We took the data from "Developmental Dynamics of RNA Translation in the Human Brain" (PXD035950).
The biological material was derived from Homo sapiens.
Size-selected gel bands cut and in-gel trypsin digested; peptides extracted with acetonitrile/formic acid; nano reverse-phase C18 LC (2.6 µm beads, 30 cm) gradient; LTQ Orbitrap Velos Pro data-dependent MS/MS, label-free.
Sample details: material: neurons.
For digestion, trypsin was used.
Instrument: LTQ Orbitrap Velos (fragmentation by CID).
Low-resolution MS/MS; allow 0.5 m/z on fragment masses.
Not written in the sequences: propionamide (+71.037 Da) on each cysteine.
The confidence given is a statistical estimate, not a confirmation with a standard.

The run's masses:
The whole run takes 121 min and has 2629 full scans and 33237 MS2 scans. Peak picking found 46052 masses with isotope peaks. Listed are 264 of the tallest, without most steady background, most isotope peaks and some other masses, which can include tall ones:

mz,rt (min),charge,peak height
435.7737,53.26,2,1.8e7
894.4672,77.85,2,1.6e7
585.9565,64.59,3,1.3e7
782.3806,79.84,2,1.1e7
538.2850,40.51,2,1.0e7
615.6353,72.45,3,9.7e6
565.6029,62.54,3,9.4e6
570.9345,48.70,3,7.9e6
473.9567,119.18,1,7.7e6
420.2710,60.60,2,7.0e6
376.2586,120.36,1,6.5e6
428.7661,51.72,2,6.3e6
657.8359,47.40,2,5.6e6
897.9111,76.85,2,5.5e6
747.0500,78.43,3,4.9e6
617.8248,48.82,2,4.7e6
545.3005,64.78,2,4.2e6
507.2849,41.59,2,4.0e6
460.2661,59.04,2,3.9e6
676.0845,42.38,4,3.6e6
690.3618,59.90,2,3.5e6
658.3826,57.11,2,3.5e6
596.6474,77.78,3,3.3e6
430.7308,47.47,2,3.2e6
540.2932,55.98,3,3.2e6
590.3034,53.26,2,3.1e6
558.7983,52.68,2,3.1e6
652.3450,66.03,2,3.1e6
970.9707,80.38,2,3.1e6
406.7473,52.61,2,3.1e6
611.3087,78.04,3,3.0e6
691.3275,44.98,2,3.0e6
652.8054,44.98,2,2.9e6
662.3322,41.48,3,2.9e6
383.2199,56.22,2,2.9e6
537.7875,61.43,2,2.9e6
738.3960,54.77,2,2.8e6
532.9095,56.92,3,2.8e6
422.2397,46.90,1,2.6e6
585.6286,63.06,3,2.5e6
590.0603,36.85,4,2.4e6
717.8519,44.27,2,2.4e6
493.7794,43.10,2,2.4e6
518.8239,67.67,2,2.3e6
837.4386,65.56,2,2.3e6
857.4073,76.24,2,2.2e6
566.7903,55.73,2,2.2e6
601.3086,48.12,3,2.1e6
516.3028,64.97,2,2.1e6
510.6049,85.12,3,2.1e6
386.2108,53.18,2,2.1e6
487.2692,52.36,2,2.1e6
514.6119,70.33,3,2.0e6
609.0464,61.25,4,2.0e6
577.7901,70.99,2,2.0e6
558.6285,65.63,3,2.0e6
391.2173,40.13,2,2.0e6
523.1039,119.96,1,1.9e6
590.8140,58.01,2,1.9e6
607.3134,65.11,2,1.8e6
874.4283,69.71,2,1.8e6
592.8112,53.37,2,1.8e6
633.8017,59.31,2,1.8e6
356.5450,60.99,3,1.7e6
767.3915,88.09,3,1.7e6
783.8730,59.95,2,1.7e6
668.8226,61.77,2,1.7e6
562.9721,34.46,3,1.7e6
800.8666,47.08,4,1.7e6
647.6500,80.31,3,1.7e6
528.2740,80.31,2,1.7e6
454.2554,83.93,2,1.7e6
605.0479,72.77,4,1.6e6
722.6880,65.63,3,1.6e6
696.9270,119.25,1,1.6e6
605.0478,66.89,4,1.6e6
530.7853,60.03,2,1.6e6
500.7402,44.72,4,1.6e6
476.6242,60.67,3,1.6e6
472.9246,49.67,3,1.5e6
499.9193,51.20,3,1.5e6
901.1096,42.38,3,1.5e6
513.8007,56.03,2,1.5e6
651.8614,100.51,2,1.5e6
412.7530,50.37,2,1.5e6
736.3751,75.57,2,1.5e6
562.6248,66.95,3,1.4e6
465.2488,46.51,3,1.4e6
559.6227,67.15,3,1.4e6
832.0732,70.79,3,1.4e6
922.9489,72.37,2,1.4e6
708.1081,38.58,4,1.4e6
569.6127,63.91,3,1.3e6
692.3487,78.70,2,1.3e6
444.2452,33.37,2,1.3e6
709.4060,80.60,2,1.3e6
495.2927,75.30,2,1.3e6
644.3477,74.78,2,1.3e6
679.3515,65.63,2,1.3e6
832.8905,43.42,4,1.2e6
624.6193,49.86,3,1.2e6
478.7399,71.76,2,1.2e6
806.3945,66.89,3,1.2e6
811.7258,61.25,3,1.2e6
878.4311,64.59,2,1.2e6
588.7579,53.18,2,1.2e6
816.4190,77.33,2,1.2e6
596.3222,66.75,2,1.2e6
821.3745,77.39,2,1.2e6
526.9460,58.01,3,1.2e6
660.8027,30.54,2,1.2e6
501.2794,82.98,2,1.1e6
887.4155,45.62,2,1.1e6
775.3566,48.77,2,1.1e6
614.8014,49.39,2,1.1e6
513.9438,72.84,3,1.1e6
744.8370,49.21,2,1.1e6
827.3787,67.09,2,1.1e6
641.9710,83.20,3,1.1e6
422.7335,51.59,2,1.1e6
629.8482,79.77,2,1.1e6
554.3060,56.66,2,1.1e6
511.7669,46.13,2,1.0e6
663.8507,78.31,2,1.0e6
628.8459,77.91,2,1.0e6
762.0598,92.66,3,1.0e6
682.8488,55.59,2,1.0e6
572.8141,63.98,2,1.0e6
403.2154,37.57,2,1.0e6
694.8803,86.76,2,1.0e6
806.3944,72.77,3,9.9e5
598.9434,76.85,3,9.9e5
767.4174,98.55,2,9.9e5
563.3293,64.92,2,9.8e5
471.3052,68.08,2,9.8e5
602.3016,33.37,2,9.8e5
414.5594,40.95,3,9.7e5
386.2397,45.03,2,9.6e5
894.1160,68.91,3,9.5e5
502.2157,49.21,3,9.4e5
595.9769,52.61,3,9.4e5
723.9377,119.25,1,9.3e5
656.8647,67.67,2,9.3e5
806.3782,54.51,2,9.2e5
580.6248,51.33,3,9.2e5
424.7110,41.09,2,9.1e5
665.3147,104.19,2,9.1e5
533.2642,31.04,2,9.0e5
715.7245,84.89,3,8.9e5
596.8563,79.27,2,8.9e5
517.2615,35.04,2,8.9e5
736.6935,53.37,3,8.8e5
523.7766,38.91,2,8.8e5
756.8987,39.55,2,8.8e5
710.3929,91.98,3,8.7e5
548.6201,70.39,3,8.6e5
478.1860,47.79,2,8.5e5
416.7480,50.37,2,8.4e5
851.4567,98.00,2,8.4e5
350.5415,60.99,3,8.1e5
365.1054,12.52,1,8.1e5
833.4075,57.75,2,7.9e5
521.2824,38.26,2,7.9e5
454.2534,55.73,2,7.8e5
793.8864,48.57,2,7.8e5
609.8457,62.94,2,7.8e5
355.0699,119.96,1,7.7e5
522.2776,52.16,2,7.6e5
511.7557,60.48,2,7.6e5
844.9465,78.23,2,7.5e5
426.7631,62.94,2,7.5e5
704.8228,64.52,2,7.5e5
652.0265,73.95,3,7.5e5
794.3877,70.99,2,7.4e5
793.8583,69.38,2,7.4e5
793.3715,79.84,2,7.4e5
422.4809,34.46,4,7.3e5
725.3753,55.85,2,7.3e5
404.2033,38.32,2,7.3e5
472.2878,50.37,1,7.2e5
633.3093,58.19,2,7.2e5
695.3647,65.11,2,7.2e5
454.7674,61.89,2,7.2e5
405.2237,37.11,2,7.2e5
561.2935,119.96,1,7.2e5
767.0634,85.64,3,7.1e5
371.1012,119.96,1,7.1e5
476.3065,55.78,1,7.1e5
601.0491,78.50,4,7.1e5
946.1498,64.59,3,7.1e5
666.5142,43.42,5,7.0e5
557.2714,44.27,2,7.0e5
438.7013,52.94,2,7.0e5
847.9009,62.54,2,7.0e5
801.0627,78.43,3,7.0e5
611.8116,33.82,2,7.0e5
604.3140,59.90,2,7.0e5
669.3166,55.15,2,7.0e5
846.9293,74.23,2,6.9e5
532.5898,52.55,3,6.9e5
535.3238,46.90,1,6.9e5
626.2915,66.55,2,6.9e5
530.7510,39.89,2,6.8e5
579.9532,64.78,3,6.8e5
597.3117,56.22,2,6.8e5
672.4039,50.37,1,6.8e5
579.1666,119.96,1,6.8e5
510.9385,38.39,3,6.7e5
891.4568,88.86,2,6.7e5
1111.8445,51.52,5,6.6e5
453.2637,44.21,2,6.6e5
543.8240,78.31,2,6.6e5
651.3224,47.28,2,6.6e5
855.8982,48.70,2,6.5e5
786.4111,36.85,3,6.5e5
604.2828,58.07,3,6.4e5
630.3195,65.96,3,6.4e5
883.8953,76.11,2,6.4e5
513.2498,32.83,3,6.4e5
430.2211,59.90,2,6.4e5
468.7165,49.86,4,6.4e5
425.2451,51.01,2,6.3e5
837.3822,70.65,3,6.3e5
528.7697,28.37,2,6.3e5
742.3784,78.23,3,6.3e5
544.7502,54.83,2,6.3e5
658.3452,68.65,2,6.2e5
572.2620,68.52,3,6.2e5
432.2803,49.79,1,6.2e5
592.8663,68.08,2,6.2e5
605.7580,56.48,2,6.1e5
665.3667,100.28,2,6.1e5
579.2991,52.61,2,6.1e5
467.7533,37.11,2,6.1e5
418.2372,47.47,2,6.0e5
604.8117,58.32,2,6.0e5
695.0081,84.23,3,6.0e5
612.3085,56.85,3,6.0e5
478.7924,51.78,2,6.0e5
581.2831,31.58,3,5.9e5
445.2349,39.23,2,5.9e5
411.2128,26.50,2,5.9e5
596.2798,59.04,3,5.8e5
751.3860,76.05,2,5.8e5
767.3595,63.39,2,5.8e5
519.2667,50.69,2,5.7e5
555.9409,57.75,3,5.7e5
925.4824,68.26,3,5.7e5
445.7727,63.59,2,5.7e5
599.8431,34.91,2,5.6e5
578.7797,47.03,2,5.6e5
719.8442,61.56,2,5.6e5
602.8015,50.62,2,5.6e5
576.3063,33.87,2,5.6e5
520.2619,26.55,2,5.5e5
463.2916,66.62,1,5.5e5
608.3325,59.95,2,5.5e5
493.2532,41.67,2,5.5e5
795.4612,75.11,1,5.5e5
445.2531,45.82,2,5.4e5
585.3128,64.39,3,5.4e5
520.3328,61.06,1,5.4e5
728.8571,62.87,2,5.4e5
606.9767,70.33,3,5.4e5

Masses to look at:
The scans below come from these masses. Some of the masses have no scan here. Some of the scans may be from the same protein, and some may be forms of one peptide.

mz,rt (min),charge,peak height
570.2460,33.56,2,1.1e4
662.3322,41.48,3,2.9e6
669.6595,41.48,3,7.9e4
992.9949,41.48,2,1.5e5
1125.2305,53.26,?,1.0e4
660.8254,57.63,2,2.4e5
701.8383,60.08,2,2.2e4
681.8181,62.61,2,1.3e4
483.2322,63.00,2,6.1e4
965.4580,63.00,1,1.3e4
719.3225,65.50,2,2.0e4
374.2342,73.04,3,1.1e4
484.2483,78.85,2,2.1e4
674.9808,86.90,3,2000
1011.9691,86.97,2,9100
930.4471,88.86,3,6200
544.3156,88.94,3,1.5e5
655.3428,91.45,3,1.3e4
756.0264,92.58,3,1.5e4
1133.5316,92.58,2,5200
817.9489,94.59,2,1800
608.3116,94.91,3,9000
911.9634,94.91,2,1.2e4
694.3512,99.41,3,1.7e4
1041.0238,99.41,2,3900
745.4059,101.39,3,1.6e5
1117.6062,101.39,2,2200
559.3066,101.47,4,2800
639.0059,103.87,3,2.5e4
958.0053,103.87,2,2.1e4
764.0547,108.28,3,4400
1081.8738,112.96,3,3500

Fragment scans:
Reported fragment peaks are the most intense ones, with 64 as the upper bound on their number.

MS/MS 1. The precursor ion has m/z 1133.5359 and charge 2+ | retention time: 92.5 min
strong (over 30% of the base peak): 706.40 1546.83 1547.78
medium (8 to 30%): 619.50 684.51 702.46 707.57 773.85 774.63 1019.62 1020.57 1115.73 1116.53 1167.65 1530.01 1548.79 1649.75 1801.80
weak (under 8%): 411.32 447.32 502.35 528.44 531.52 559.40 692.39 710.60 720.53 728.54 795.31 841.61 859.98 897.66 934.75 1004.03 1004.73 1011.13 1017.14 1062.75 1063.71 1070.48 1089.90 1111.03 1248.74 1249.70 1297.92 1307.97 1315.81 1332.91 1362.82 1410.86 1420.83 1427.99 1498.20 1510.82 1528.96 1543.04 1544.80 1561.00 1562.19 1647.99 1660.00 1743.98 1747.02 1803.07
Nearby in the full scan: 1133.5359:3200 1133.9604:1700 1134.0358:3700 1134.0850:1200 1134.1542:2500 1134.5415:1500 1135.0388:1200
Interpreted peaks: 619.50 -> y5+; 706.40 -> y6+; 934.75 -> y8+; 1062.75 -> y9+; 1248.74 -> y10+; 1362.82 -> y11+; 1546.83 -> y13+; 773.85 -> y13++; 1660.00 -> y14+; 1747.02 -> y15+; 1019.62 -> y18++; 720.53 -> b7+; 1332.91 -> b12+; 1561.00 -> b14+; 1647.99 -> b15+; 1528.96 -> y13-H2O+; 1530.01 -> y13-NH3+; 502.35 -> b5-H2O+; 702.46 -> b7-H2O+; 1315.81 -> b12-NH3+; 1543.04 -> b14-H2O+; 1743.98 -> b16-NH3+; 692.39 -> a7+; 707.57 -> y6+ isotope; 1249.70 -> y10+ isotope; 1547.78 -> y13+ isotope
Putative IDs:
- EVFGSSLPSNWQDISLEDSR (99%)
From: Large ribosomal subunit protein mL50 (MRPL50, Q8N5N7)

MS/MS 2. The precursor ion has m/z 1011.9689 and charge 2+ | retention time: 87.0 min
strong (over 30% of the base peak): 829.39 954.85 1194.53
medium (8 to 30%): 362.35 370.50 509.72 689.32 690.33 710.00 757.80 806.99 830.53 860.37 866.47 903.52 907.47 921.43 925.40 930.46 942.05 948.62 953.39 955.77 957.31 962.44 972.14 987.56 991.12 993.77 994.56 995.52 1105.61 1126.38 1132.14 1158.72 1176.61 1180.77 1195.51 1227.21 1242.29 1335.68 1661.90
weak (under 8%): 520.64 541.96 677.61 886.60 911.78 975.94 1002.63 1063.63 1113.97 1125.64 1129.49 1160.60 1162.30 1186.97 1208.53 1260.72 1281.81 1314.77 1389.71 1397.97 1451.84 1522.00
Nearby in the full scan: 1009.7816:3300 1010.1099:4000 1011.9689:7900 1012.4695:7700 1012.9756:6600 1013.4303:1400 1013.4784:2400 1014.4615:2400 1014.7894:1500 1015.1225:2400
Interpreted peaks: 362.35 -> y3+; 829.39 -> y7+; 907.47 -> b8+; 994.56 -> b9+; 1194.53 -> b11+; 1661.90 -> b15+; 1063.63 -> b10-H2O+; 1176.61 -> b11-H2O+; 830.53 -> y7+ isotope; 995.52 -> b9+ isotope; 1195.51 -> b11+ isotope
Putative IDs:
- LEDGTEFDSSLPQNQPFV (90%)
From: Peptidyl-prolyl cis-trans isomerase FKBP2 (FKBP2, P26885)

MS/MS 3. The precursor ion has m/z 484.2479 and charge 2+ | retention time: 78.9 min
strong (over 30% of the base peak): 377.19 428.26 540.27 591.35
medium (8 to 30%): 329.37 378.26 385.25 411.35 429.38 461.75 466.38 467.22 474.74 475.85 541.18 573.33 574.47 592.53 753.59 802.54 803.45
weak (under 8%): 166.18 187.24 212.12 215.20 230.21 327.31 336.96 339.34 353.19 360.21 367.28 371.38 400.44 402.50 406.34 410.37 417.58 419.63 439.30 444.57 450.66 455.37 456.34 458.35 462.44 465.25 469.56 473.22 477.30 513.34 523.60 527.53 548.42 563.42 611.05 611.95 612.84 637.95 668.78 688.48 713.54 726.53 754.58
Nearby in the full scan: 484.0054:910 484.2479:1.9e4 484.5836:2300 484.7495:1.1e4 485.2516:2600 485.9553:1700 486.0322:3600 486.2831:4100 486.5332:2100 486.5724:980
Interpreted peaks: 166.18 -> y1+; 377.19 -> y3+; 540.27 -> y4+; 215.20 -> b2+; 329.37 -> b3+; 428.26 -> b4+; 591.35 -> b5+; 688.48 -> b6+; 802.54 -> b7+; 360.21 -> y3-NH3+; 410.37 -> b4-H2O+; 411.35 -> b4-NH3+; 573.33 -> b5-H2O+; 187.24 -> a2+; 378.26 -> y3+ isotope; 429.38 -> b4+ isotope; 541.18 -> y4+ isotope; 592.53 -> b5+ isotope
Putative IDs:
- TINVYPNF (99%)
From: NADH dehydrogenase [ubiquinone] 1 beta subcomplex subunit 4 (NDUFB4, O95168)

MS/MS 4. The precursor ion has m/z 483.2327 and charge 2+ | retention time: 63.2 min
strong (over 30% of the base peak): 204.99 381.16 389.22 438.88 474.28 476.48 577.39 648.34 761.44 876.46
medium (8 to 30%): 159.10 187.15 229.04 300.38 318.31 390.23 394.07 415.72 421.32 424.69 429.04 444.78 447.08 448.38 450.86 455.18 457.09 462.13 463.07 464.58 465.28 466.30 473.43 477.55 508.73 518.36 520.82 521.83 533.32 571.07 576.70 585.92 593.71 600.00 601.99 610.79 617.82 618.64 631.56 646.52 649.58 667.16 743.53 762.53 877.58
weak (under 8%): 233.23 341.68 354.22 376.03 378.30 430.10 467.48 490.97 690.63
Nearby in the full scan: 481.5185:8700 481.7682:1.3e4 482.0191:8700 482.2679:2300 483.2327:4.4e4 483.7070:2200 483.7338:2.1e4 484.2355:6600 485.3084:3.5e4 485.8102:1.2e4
Interpreted peaks: 204.99 -> y2+; 318.31 -> y3+; 389.22 -> y4+; 518.36 -> y5+; 448.38 -> b4+; 577.39 -> b5+; 648.34 -> b6+; 761.44 -> b7+; 876.46 -> b8+; 187.15 -> y2-H2O+; 474.28 -> parent-H2O++; 390.23 -> y4+ isotope; 762.53 -> b7+ isotope; 877.58 -> b8+ isotope
Putative IDs:
- TAFQEALDA (99%)
From: Thioredoxin (TXN, P10599)

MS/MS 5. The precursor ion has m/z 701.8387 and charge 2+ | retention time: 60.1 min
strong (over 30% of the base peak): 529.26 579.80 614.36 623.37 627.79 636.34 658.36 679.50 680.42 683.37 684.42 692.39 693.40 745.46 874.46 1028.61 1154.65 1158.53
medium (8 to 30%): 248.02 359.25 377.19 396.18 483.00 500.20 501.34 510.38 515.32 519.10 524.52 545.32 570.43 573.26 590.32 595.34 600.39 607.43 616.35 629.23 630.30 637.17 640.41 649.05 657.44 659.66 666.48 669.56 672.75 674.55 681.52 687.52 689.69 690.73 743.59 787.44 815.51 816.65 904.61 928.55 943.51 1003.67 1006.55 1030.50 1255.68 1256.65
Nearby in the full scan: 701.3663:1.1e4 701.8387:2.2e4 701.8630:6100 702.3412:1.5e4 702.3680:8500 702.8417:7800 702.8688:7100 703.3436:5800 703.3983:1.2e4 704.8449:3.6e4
Interpreted peaks: 501.34 -> y4+; 616.35 -> y5+; 745.46 -> y6+; 874.46 -> y7+; 529.26 -> b5+; 658.36 -> b6+; 787.44 -> b7+; 1030.50 -> b9+; 1158.53 -> b10+; 640.41 -> b6-H2O+; 692.39 -> parent-H2O++
Putative IDs:
- ISQAEEEDQQLL (99%)
From: Adenosine 5'-monophosphoramidase HINT2 (HINT2, Q9BX68)

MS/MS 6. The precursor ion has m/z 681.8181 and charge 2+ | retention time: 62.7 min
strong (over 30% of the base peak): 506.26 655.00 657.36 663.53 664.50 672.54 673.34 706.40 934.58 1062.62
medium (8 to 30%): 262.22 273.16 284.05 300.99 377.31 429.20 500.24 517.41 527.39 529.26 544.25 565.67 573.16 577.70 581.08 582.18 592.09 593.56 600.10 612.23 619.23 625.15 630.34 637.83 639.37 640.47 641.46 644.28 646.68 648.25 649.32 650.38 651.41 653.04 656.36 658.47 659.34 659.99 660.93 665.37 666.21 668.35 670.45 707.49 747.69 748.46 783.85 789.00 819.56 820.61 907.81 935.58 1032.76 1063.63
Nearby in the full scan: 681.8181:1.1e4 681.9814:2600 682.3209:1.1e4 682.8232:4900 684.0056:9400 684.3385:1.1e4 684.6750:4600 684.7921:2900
Relative to scan 1, the neutral mass is about 903.44 Da lighter. Recurring here: scan 1's y5+, y6+, y8+ and y9+. Moved by the same mass: scan 1's b12+ to 429.20 (b3+ here), b14+ to 657.36 (b5+ here).
Interpreted peaks: 262.22 -> y2+; 377.31 -> y3+; 506.26 -> y4+; 619.23 -> y5+; 706.40 -> y6+; 819.56 -> y7+; 934.58 -> y8+; 1062.62 -> y9+; 300.99 -> b2+; 429.20 -> b3+; 544.25 -> b4+; 657.36 -> b5+; 284.05 -> b2-NH3+; 639.37 -> b5-H2O+; 273.16 -> a2+; 672.54 -> parent-H2O++; 658.47 -> b5+ isotope; 707.49 -> y6+ isotope; 820.61 -> y7+ isotope; 935.58 -> y8+ isotope; 1063.63 -> y9+ isotope
Putative IDs:
- NWQDISLEDSR (99%)
From: Large ribosomal subunit protein mL50 (MRPL50, Q8N5N7)

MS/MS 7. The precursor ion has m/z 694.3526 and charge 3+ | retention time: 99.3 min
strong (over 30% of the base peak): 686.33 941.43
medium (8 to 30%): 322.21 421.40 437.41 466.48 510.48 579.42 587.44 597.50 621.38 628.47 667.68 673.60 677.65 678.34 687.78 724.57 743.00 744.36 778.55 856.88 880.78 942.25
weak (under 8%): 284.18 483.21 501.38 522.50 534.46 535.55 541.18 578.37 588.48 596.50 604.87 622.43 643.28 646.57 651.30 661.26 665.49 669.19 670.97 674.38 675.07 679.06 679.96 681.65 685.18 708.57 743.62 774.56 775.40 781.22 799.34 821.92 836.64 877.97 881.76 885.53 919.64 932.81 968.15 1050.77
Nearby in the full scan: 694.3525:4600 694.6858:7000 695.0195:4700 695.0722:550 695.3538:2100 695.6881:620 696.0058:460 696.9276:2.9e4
Interpreted peaks: 322.21 -> y2+; 421.40 -> y3+; 534.46 -> y4+; 708.57 -> y5+; 836.64 -> y6+; 604.87 -> y9++; 686.33 -> y10++; 743.00 -> y11++; 856.88 -> y13++; 941.43 -> y15++; 597.50 -> b6+; 437.41 -> b8++; 687.78 -> b12++; 774.56 -> b13++; 880.78 -> b15++; 677.65 -> y10-H2O++; 466.48 -> b5-H2O+; 579.42 -> b6-H2O+
Putative IDs:
- SLPADILYEDQQCLVFR (99%)
From: Adenosine 5'-monophosphoramidase HINT2 (HINT2, Q9BX68)

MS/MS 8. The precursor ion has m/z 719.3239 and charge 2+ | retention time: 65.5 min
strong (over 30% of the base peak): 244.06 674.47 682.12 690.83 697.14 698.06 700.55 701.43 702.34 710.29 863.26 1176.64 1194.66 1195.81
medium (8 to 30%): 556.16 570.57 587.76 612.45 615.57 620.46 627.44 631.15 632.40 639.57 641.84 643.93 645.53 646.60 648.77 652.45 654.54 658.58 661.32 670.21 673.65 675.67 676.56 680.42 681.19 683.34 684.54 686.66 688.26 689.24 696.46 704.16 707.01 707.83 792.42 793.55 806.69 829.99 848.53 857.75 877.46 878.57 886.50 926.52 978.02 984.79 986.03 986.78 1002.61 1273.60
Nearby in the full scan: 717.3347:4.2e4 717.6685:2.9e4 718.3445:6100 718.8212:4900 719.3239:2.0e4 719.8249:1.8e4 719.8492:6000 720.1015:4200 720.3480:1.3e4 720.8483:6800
Interpreted peaks: no assignments
Putative IDs: no confident match

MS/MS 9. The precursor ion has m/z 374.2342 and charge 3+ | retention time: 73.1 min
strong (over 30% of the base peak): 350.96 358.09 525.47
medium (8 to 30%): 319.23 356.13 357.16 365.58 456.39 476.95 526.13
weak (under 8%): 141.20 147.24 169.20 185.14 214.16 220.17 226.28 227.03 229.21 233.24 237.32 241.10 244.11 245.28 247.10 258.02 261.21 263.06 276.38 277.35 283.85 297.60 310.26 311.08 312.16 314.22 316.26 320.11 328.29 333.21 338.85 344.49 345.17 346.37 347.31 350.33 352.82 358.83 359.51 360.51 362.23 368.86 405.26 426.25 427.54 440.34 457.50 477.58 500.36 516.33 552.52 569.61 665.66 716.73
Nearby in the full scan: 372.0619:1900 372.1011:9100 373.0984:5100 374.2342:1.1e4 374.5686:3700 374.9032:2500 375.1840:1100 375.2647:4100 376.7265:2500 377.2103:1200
Interpreted peaks: 244.11 -> y2+; 456.39 -> y4+; 358.83 -> y6++; 427.54 -> y7++; 476.95 -> y8++; 525.47 -> y9++; 350.96 -> y9+++; 169.20 -> b2+; 333.21 -> b6++; 141.20 -> a2+; 457.50 -> y4+ isotope
Putative IDs:
- APVHFLVIPK (99%)
From: Adenosine 5'-monophosphoramidase HINT2 (HINT2, Q9BX68)

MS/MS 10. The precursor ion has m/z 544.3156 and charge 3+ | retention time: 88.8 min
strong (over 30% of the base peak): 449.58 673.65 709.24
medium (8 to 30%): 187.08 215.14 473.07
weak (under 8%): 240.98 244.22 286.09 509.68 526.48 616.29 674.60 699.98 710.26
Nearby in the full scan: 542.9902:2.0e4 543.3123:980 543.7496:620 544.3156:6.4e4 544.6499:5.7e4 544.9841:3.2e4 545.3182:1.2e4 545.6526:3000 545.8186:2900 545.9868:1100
Interpreted peaks: 244.22 -> y2+; 673.65 -> y12++; 709.24 -> y13++; 473.07 -> y13+++; 215.14 -> b2+; 286.09 -> b3+; 187.08 -> a2+; 449.58 -> y12+++ or b9-H2O++
Putative IDs:
- DVAPQAPVHFLVIPK (60%)
From: Adenosine 5'-monophosphoramidase HINT2 (HINT2, Q9BX68), if the peptide is right

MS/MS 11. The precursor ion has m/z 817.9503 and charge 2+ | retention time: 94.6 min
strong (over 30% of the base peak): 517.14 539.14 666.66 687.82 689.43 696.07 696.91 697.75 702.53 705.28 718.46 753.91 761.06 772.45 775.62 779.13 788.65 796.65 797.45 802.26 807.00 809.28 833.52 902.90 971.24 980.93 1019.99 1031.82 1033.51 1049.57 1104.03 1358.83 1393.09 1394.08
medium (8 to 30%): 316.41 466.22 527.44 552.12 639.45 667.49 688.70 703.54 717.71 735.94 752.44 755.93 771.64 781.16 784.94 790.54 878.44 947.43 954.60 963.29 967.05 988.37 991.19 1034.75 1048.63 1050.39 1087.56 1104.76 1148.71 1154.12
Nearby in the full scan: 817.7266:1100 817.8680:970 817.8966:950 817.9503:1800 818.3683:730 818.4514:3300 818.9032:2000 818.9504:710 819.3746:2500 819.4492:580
Interpreted peaks: 702.53 -> y7+; 902.90 -> y9+; 1049.57 -> y10+; 1393.09 -> y13+; 761.06 -> y14++; 527.44 -> y5-NH3+; 1148.71 -> b11+ or y11+; 809.28 -> parent-H2O++; 703.54 -> y7+ isotope; 1050.39 -> y10+ isotope; 1394.08 -> y13+ isotope
Putative IDs:
- NQPFVFSLGTGQVIK (70%)
From: Peptidyl-prolyl cis-trans isomerase FKBP2 (FKBP2, P26885), if the peptide is right

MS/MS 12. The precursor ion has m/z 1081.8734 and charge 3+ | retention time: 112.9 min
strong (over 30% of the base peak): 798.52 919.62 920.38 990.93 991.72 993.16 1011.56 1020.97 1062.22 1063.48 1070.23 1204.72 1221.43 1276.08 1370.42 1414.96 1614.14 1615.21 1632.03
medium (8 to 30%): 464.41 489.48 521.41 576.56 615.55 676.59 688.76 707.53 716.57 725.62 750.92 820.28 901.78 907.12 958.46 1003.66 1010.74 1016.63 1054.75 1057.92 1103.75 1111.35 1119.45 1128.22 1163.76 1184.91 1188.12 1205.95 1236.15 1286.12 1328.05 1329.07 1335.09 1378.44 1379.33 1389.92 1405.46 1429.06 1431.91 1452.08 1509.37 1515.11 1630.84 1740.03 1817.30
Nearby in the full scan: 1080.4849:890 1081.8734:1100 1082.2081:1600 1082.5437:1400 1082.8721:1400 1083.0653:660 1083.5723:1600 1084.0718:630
Interpreted peaks: 489.48 -> y5+; 576.56 -> y6+; 919.62 -> y9+; 990.93 -> y10+; 1103.75 -> y11+; 1204.72 -> y12+; 1614.14 -> y16+; 958.46 -> y19++; 725.62 -> b7+; 1630.84 -> b16+; 1020.97 -> b20++; 1335.09 -> b26++; 1378.44 -> b27++; 707.53 -> b7-H2O+; 1062.22 -> b21-H2O++; 798.52 -> y16-H2O++ or a8+; 1276.08 -> y13+ or b25-H2O++; 1615.21 -> y16+ isotope; 1632.03 -> b16+ isotope
Putative IDs:
- HLSNVSSTGSIDMVDSPQLATLADEVSASLAK (90%)
From: Microtubule-associated protein tau (MAPT, P10636)

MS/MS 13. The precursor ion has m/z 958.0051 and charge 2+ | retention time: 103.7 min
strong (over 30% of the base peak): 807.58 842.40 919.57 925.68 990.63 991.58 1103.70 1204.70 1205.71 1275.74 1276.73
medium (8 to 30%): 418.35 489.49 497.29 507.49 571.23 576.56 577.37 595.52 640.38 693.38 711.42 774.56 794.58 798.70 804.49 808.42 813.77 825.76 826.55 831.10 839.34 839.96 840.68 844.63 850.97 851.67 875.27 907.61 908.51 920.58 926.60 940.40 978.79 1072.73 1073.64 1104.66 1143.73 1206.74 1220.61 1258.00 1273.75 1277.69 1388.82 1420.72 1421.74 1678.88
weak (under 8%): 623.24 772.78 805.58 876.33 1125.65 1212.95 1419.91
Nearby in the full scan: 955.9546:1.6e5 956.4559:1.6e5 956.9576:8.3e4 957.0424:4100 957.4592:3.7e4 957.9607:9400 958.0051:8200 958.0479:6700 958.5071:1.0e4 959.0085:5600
Against scan 12, this peptide measures about 1328.60 Da lighter. Shared peaks include scan 12's y5+, y6+, y9+, y10+, y11+ and y12+.
Interpreted peaks: 418.35 -> y4+; 489.49 -> y5+; 576.56 -> y6+; 804.49 -> y8+; 919.57 -> y9+; 990.63 -> y10+; 1103.70 -> y11+; 1204.70 -> y12+; 1275.74 -> y13+; 1388.82 -> y14+; 807.58 -> y16++; 850.97 -> y17++; 640.38 -> b6+; 711.42 -> b7+; 925.68 -> b9+; 798.70 -> y16-H2O++; 623.24 -> b6-NH3+; 693.38 -> b7-H2O+; 794.58 -> b8-H2O+; 907.61 -> b9-H2O+; 577.37 -> y6+ isotope; 805.58 -> y8+ isotope; 920.58 -> y9+ isotope; 926.60 -> b9+ isotope; 991.58 -> y10+ isotope; 1104.66 -> y11+ isotope; 1205.71 -> y12+ isotope; 1276.73 -> y13+ isotope
Putative IDs:
- VDSPQLATLADEVSASLAK (99%)
From: Microtubule-associated protein tau (MAPT, P10636)

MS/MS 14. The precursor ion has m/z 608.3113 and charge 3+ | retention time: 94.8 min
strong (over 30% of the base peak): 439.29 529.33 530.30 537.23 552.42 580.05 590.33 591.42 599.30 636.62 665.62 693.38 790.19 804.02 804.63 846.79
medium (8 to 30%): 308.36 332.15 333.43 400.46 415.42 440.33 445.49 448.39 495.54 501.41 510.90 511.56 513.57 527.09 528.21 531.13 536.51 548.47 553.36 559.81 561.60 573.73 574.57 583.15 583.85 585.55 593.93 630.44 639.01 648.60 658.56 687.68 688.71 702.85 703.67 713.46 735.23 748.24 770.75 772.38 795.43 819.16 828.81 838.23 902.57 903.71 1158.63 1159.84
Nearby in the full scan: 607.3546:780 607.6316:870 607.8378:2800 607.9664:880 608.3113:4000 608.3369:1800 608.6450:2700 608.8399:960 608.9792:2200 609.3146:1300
Interpreted peaks: 439.29 -> y4+; 552.42 -> y5+; 665.62 -> y6+; 333.43 -> y6++; 748.24 -> y13++; 529.33 -> b5+; 902.57 -> b8+; 1158.63 -> b10+; 580.05 -> b10++; 636.62 -> b11++; 790.19 -> b14++; 846.79 -> b15++; 440.33 -> y4+ isotope; 553.36 -> y5+ isotope
Putative IDs:
- ISQAEEEDQQLLGHLL (99%)
From: Adenosine 5'-monophosphoramidase HINT2 (HINT2, Q9BX68)

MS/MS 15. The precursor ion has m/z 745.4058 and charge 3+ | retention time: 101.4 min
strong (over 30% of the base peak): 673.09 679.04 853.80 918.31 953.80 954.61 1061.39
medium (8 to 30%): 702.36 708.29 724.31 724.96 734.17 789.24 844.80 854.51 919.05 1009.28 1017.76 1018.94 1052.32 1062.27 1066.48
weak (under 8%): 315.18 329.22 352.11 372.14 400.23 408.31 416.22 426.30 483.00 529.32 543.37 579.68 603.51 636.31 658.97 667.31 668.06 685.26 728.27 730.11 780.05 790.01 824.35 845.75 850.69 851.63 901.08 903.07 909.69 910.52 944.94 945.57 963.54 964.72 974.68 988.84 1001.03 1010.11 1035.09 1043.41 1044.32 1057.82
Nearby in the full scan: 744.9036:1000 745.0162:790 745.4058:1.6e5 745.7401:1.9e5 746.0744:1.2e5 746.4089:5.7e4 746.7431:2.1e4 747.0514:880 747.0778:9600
Relative to scan 14, the neutral mass is about 411.28 Da heavier. Recurring here: scan 14's b5+. Moved by the same mass, divided by the ion's charge: that scan's y4+ to 850.69 (y8+ here), y5+ to 963.54 (y9+ here), y13++ to 953.80 (y17++ here).
Interpreted peaks: 543.37 -> y5+; 850.69 -> y8+; 963.54 -> y9+; 724.31 -> y13++; 789.24 -> y14++; 853.80 -> y15++; 918.31 -> y16++; 953.80 -> y17++; 1017.76 -> y18++; 679.04 -> y18+++; 1061.39 -> y19++; 329.22 -> b3+; 400.23 -> b4+; 529.32 -> b5+; 903.07 -> b16++; 1009.28 -> b18++; 1052.32 -> y19-H2O++; 844.80 -> y15-H2O++ or y15-NH3++; 851.63 -> y8+ isotope; 964.72 -> y9+ isotope
Putative IDs:
- ISQAEEEDQQLLGHLLLVAK (99%)
From: Adenosine 5'-monophosphoramidase HINT2 (HINT2, Q9BX68)

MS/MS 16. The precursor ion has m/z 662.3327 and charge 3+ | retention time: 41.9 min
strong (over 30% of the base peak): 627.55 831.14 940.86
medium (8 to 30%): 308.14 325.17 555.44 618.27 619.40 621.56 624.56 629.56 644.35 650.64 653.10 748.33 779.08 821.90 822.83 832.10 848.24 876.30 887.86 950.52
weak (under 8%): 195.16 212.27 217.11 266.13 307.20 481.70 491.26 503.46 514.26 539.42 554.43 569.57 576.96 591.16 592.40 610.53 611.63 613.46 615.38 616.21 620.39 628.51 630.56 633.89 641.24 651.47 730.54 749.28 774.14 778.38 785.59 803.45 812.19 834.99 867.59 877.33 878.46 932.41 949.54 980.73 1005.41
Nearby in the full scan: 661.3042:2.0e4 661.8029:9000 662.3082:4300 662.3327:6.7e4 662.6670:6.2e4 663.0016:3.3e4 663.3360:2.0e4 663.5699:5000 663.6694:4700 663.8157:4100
Interpreted peaks: 748.33 -> y7+; 876.30 -> y8+; 1005.41 -> y9+; 503.46 -> y9++; 831.14 -> y15++; 887.86 -> y16++; 624.56 -> y17+++; 325.17 -> b3+; 555.44 -> b10++; 940.86 -> b17++; 627.55 -> b17+++; 217.11 -> y2-H2O+; 821.90 -> y15-H2O++; 307.20 -> b3-H2O+; 308.14 -> b3-NH3+; 877.33 -> y8+ isotope
Putative IDs:
- NPLPSKETIEQEKQAGES (99%)
From: Thymosin beta-4 (TMSB4X, P62328)

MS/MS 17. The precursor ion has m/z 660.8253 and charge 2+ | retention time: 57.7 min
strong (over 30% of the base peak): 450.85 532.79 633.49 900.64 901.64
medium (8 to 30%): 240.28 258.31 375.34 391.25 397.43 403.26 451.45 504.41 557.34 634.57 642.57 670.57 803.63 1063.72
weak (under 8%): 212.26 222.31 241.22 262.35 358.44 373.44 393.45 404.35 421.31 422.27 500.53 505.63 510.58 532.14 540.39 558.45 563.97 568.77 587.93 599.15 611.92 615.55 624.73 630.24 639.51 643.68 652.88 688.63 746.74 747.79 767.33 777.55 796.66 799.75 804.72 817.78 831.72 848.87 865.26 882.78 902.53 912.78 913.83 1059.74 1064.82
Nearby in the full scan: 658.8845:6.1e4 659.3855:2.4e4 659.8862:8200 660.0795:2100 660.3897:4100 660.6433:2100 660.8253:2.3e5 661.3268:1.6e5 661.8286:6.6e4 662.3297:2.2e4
Interpreted peaks: 262.35 -> y2+; 391.25 -> y3+; 504.41 -> y4+; 633.49 -> y5+; 803.63 -> y7+; 900.64 -> y8+; 450.85 -> y8++; 1063.72 -> y9+; 258.31 -> b2+; 421.31 -> b3+; 688.63 -> b6+; 1059.74 -> b9+; 615.55 -> y5-H2O+; 240.28 -> b2-H2O+; 403.26 -> b3-H2O+; 557.34 -> b5-H2O+; 670.57 -> b6-H2O+; 422.27 -> b3+ isotope; 634.57 -> y5+ isotope; 804.72 -> y7+ isotope; 901.64 -> y8+ isotope; 1064.82 -> y9+ isotope
Putative IDs:
- EQYPGIEIESR (99%)
From: Migration and invasion enhancer 1 (MIEN1, Q9BRT3)

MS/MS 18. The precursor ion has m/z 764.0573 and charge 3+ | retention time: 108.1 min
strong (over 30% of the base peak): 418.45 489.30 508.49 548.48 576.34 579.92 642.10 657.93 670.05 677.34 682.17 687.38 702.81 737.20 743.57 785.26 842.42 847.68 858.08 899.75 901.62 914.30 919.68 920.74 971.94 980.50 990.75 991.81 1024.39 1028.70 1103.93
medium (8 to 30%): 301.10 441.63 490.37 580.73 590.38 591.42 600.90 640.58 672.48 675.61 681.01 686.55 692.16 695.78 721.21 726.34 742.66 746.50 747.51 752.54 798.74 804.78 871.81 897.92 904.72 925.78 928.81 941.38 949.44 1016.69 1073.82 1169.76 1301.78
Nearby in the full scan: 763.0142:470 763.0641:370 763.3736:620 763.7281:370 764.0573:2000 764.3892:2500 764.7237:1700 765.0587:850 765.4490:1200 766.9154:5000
Relative to scan 13, this peptide measures about 375.15 Da heavier. Shared peaks include scan 13's y4+, y5+, y6+, y8+, y9+, y10+ and y11+.
Interpreted peaks: 418.45 -> y4+; 489.30 -> y5+; 576.34 -> y6+; 675.61 -> y7+; 804.78 -> y8+; 919.68 -> y9+; 990.75 -> y10+; 1103.93 -> y11+; 590.38 -> b5+; 677.34 -> b6+; 858.08 -> b16++; 901.62 -> b17++; 980.50 -> b19++; 798.74 -> y16-H2O++; 1169.76 -> b11-H2O+; 642.10 -> b12-H2O++; 746.50 -> a7+; 920.74 -> y9+ isotope
Putative IDs:
- IDM(ox)VDSPQLATLADEVSASLAK (90%)
From: Microtubule-associated protein tau (MAPT, P10636)

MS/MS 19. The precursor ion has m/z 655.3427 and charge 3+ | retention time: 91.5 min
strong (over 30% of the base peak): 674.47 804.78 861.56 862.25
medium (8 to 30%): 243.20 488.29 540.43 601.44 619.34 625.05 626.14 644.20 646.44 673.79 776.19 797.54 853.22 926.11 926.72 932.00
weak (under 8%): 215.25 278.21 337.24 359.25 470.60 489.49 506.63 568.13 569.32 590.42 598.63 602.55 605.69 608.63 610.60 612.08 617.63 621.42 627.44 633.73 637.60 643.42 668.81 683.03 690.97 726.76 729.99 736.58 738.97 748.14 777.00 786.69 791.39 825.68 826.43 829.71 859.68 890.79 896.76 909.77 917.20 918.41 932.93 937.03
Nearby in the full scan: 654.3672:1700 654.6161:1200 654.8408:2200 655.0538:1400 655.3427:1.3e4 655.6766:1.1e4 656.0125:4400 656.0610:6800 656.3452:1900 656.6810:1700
Interpreted peaks: 359.25 -> y3+; 488.29 -> y4+; 601.44 -> y5+; 776.19 -> y13++; 804.78 -> y14++; 861.56 -> y15++; 926.11 -> y16++; 243.20 -> b2+; 626.14 -> b11++; 215.25 -> a2+; 489.49 -> y4+ isotope; 602.55 -> y5+ isotope
Putative IDs:
- LENGGFPYEKDLIEAIR (99%)
From: Migration and invasion enhancer 1 (MIEN1, Q9BRT3)

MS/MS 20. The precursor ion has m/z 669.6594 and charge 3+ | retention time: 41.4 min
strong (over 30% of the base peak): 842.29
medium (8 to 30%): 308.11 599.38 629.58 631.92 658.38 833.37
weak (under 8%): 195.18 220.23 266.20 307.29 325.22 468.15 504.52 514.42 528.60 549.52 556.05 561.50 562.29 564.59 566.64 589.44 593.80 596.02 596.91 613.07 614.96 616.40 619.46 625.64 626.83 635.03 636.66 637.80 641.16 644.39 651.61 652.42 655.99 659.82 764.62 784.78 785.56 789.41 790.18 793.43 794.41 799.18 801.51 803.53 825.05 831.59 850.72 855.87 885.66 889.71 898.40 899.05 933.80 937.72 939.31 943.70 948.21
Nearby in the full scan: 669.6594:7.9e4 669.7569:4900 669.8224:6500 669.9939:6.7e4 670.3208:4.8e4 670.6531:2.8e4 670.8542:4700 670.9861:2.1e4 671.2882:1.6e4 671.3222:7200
Interpreted peaks: 842.29 -> y15++; 599.38 -> y16+++; 631.92 -> y17+++; 325.22 -> b3+; 308.11 -> b3-NH3+; 833.37 -> y15-NH3++ or y15-H2O++
Putative IDs:
- NPLPSKETIEQEKQAGES with a sodium ion in place of a proton (+21.982 Da) (unlocalised) (40%)
From: Thymosin beta-4 (TMSB4X, P62328), if the peptide is right

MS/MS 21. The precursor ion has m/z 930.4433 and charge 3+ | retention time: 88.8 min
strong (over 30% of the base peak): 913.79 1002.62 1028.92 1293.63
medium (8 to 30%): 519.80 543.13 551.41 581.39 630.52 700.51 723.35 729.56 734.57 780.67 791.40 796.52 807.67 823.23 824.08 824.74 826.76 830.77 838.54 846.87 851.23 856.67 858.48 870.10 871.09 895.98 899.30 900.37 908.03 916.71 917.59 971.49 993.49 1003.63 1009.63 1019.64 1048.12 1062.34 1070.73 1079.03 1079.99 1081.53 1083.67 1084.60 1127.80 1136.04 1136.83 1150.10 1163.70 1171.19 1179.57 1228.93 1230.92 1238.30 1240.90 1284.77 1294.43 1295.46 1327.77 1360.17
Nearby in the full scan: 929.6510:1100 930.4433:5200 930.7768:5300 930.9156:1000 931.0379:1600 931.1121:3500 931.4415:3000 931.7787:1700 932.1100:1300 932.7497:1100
Interpreted peaks: 734.57 -> y7+; 1230.92 -> y12+; 551.41 -> b5+; 826.76 -> b8+; 1083.67 -> b11+; 780.67 -> b15++; 824.08 -> b16++; 1028.92 -> b20++; 1136.04 -> b22++; 1171.19 -> b23++; 1228.93 -> b24++
Putative IDs:
- HLSNVSSTGSIDM(ox)VDSPQLATLADEVS (60%)
From: Microtubule-associated protein tau (MAPT, P10636), if the peptide is right

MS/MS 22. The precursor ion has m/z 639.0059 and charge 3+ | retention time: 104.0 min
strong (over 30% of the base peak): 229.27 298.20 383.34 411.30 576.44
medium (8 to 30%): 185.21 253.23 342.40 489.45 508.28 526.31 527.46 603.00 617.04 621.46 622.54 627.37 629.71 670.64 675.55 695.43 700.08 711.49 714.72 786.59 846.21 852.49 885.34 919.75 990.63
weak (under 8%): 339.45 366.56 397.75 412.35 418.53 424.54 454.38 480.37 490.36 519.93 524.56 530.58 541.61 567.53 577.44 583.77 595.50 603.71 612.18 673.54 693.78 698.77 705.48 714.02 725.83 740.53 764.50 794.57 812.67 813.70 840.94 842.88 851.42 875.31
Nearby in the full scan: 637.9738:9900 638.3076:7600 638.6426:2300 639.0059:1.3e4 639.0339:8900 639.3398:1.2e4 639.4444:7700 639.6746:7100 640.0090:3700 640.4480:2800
Same neutral mass as scan 13, at another charge and at about the same time. The peaks in common include scan 13's b7+, y4+, y5+, y6+ and y10+.
Interpreted peaks: 418.53 -> y4+; 489.45 -> y5+; 576.44 -> y6+; 675.55 -> y7+; 990.63 -> y10+; 603.00 -> y12++; 527.46 -> b5+; 711.49 -> b7+; 812.67 -> b8+; 670.64 -> b13++; 714.02 -> b14++; 885.34 -> b18++; 786.59 -> y8-H2O+; 629.71 -> y13-H2O++; 622.54 -> b6-H2O+; 794.57 -> b8-H2O+; 454.38 -> b9-H2O++; 740.53 -> b15-H2O++; 490.36 -> y5+ isotope; 577.44 -> y6+ isotope
Putative IDs:
- VDSPQLATLADEVSASLAK (99%)
From: Microtubule-associated protein tau (MAPT, P10636)

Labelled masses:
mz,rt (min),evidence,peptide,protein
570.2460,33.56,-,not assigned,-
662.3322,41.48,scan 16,NPLPSKETIEQEKQAGES,TMSB4X
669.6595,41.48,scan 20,"NPLPSKETIEQEKQAGES and a sodium ion in place of a proton (+21.982 Da), position not fixed by the fragments (only a guess)","TMSB4X, if the peptide is right"
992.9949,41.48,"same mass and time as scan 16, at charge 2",NPLPSKETIEQEKQAGES,TMSB4X
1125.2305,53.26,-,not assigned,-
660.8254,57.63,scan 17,EQYPGIEIESR,MIEN1
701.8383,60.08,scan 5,ISQAEEEDQQLL,HINT2
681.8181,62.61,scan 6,NWQDISLEDSR,MRPL50
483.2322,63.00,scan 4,TAFQEALDA,TXN
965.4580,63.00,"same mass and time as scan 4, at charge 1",TAFQEALDA,TXN
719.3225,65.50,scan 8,not assigned,-
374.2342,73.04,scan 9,APVHFLVIPK,HINT2
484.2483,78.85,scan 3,TINVYPNF,NDUFB4
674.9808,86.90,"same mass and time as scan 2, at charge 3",LEDGTEFDSSLPQNQPFV,FKBP2
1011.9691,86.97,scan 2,LEDGTEFDSSLPQNQPFV,FKBP2
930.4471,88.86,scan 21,HLSNVSSTGSIDM(ox)VDSPQLATLADEVS (uncertain),"MAPT, if the peptide is right"
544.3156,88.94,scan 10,DVAPQAPVHFLVIPK (uncertain),"HINT2, if the peptide is right"
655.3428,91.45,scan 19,LENGGFPYEKDLIEAIR,MIEN1
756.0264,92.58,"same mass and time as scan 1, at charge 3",EVFGSSLPSNWQDISLEDSR,MRPL50
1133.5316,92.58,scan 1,EVFGSSLPSNWQDISLEDSR,MRPL50
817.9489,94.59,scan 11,NQPFVFSLGTGQVIK (uncertain),"FKBP2, if the peptide is right"
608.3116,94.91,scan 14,ISQAEEEDQQLLGHLL,HINT2
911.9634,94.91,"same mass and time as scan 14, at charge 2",ISQAEEEDQQLLGHLL,HINT2
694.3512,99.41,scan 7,SLPADILYEDQQCLVFR,HINT2
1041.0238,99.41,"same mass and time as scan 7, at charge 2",SLPADILYEDQQCLVFR,HINT2
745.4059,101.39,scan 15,ISQAEEEDQQLLGHLLLVAK,HINT2
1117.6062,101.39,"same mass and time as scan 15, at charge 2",ISQAEEEDQQLLGHLLLVAK,HINT2
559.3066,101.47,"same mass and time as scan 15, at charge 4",ISQAEEEDQQLLGHLLLVAK,HINT2
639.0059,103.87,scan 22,VDSPQLATLADEVSASLAK,MAPT
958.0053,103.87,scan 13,VDSPQLATLADEVSASLAK,MAPT
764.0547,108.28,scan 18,IDM(ox)VDSPQLATLADEVSASLAK,MAPT
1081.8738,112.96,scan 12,HLSNVSSTGSIDMVDSPQLATLADEVSASLAK,MAPT

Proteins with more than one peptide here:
- Scans 1 and 6: 2 peptides of Large ribosomal subunit protein mL50 (MRPL50, Q8N5N7). These scans cover residues 76-95 of its 158 residues.
- Scans 5, 7, 9, 14 and 15: 5 peptides of Adenosine 5'-monophosphoramidase HINT2 (HINT2, Q9BX68). These scans cover residues 63-79, 85-94 and 100-119 of its 163 residues. Scan 10 may belong here too.
- Scans 12, 13, 18 and 22: 3 peptides of Microtubule-associated protein tau (MAPT, P10636). These scans cover residues 724-755 of its 758 residues. Scan 21 may belong here too.
- Scans 17 and 19: 2 peptides of Migration and invasion enhancer 1 (MIEN1, Q9BRT3). These scans cover residues 48-58 and 78-94 of its 115 residues.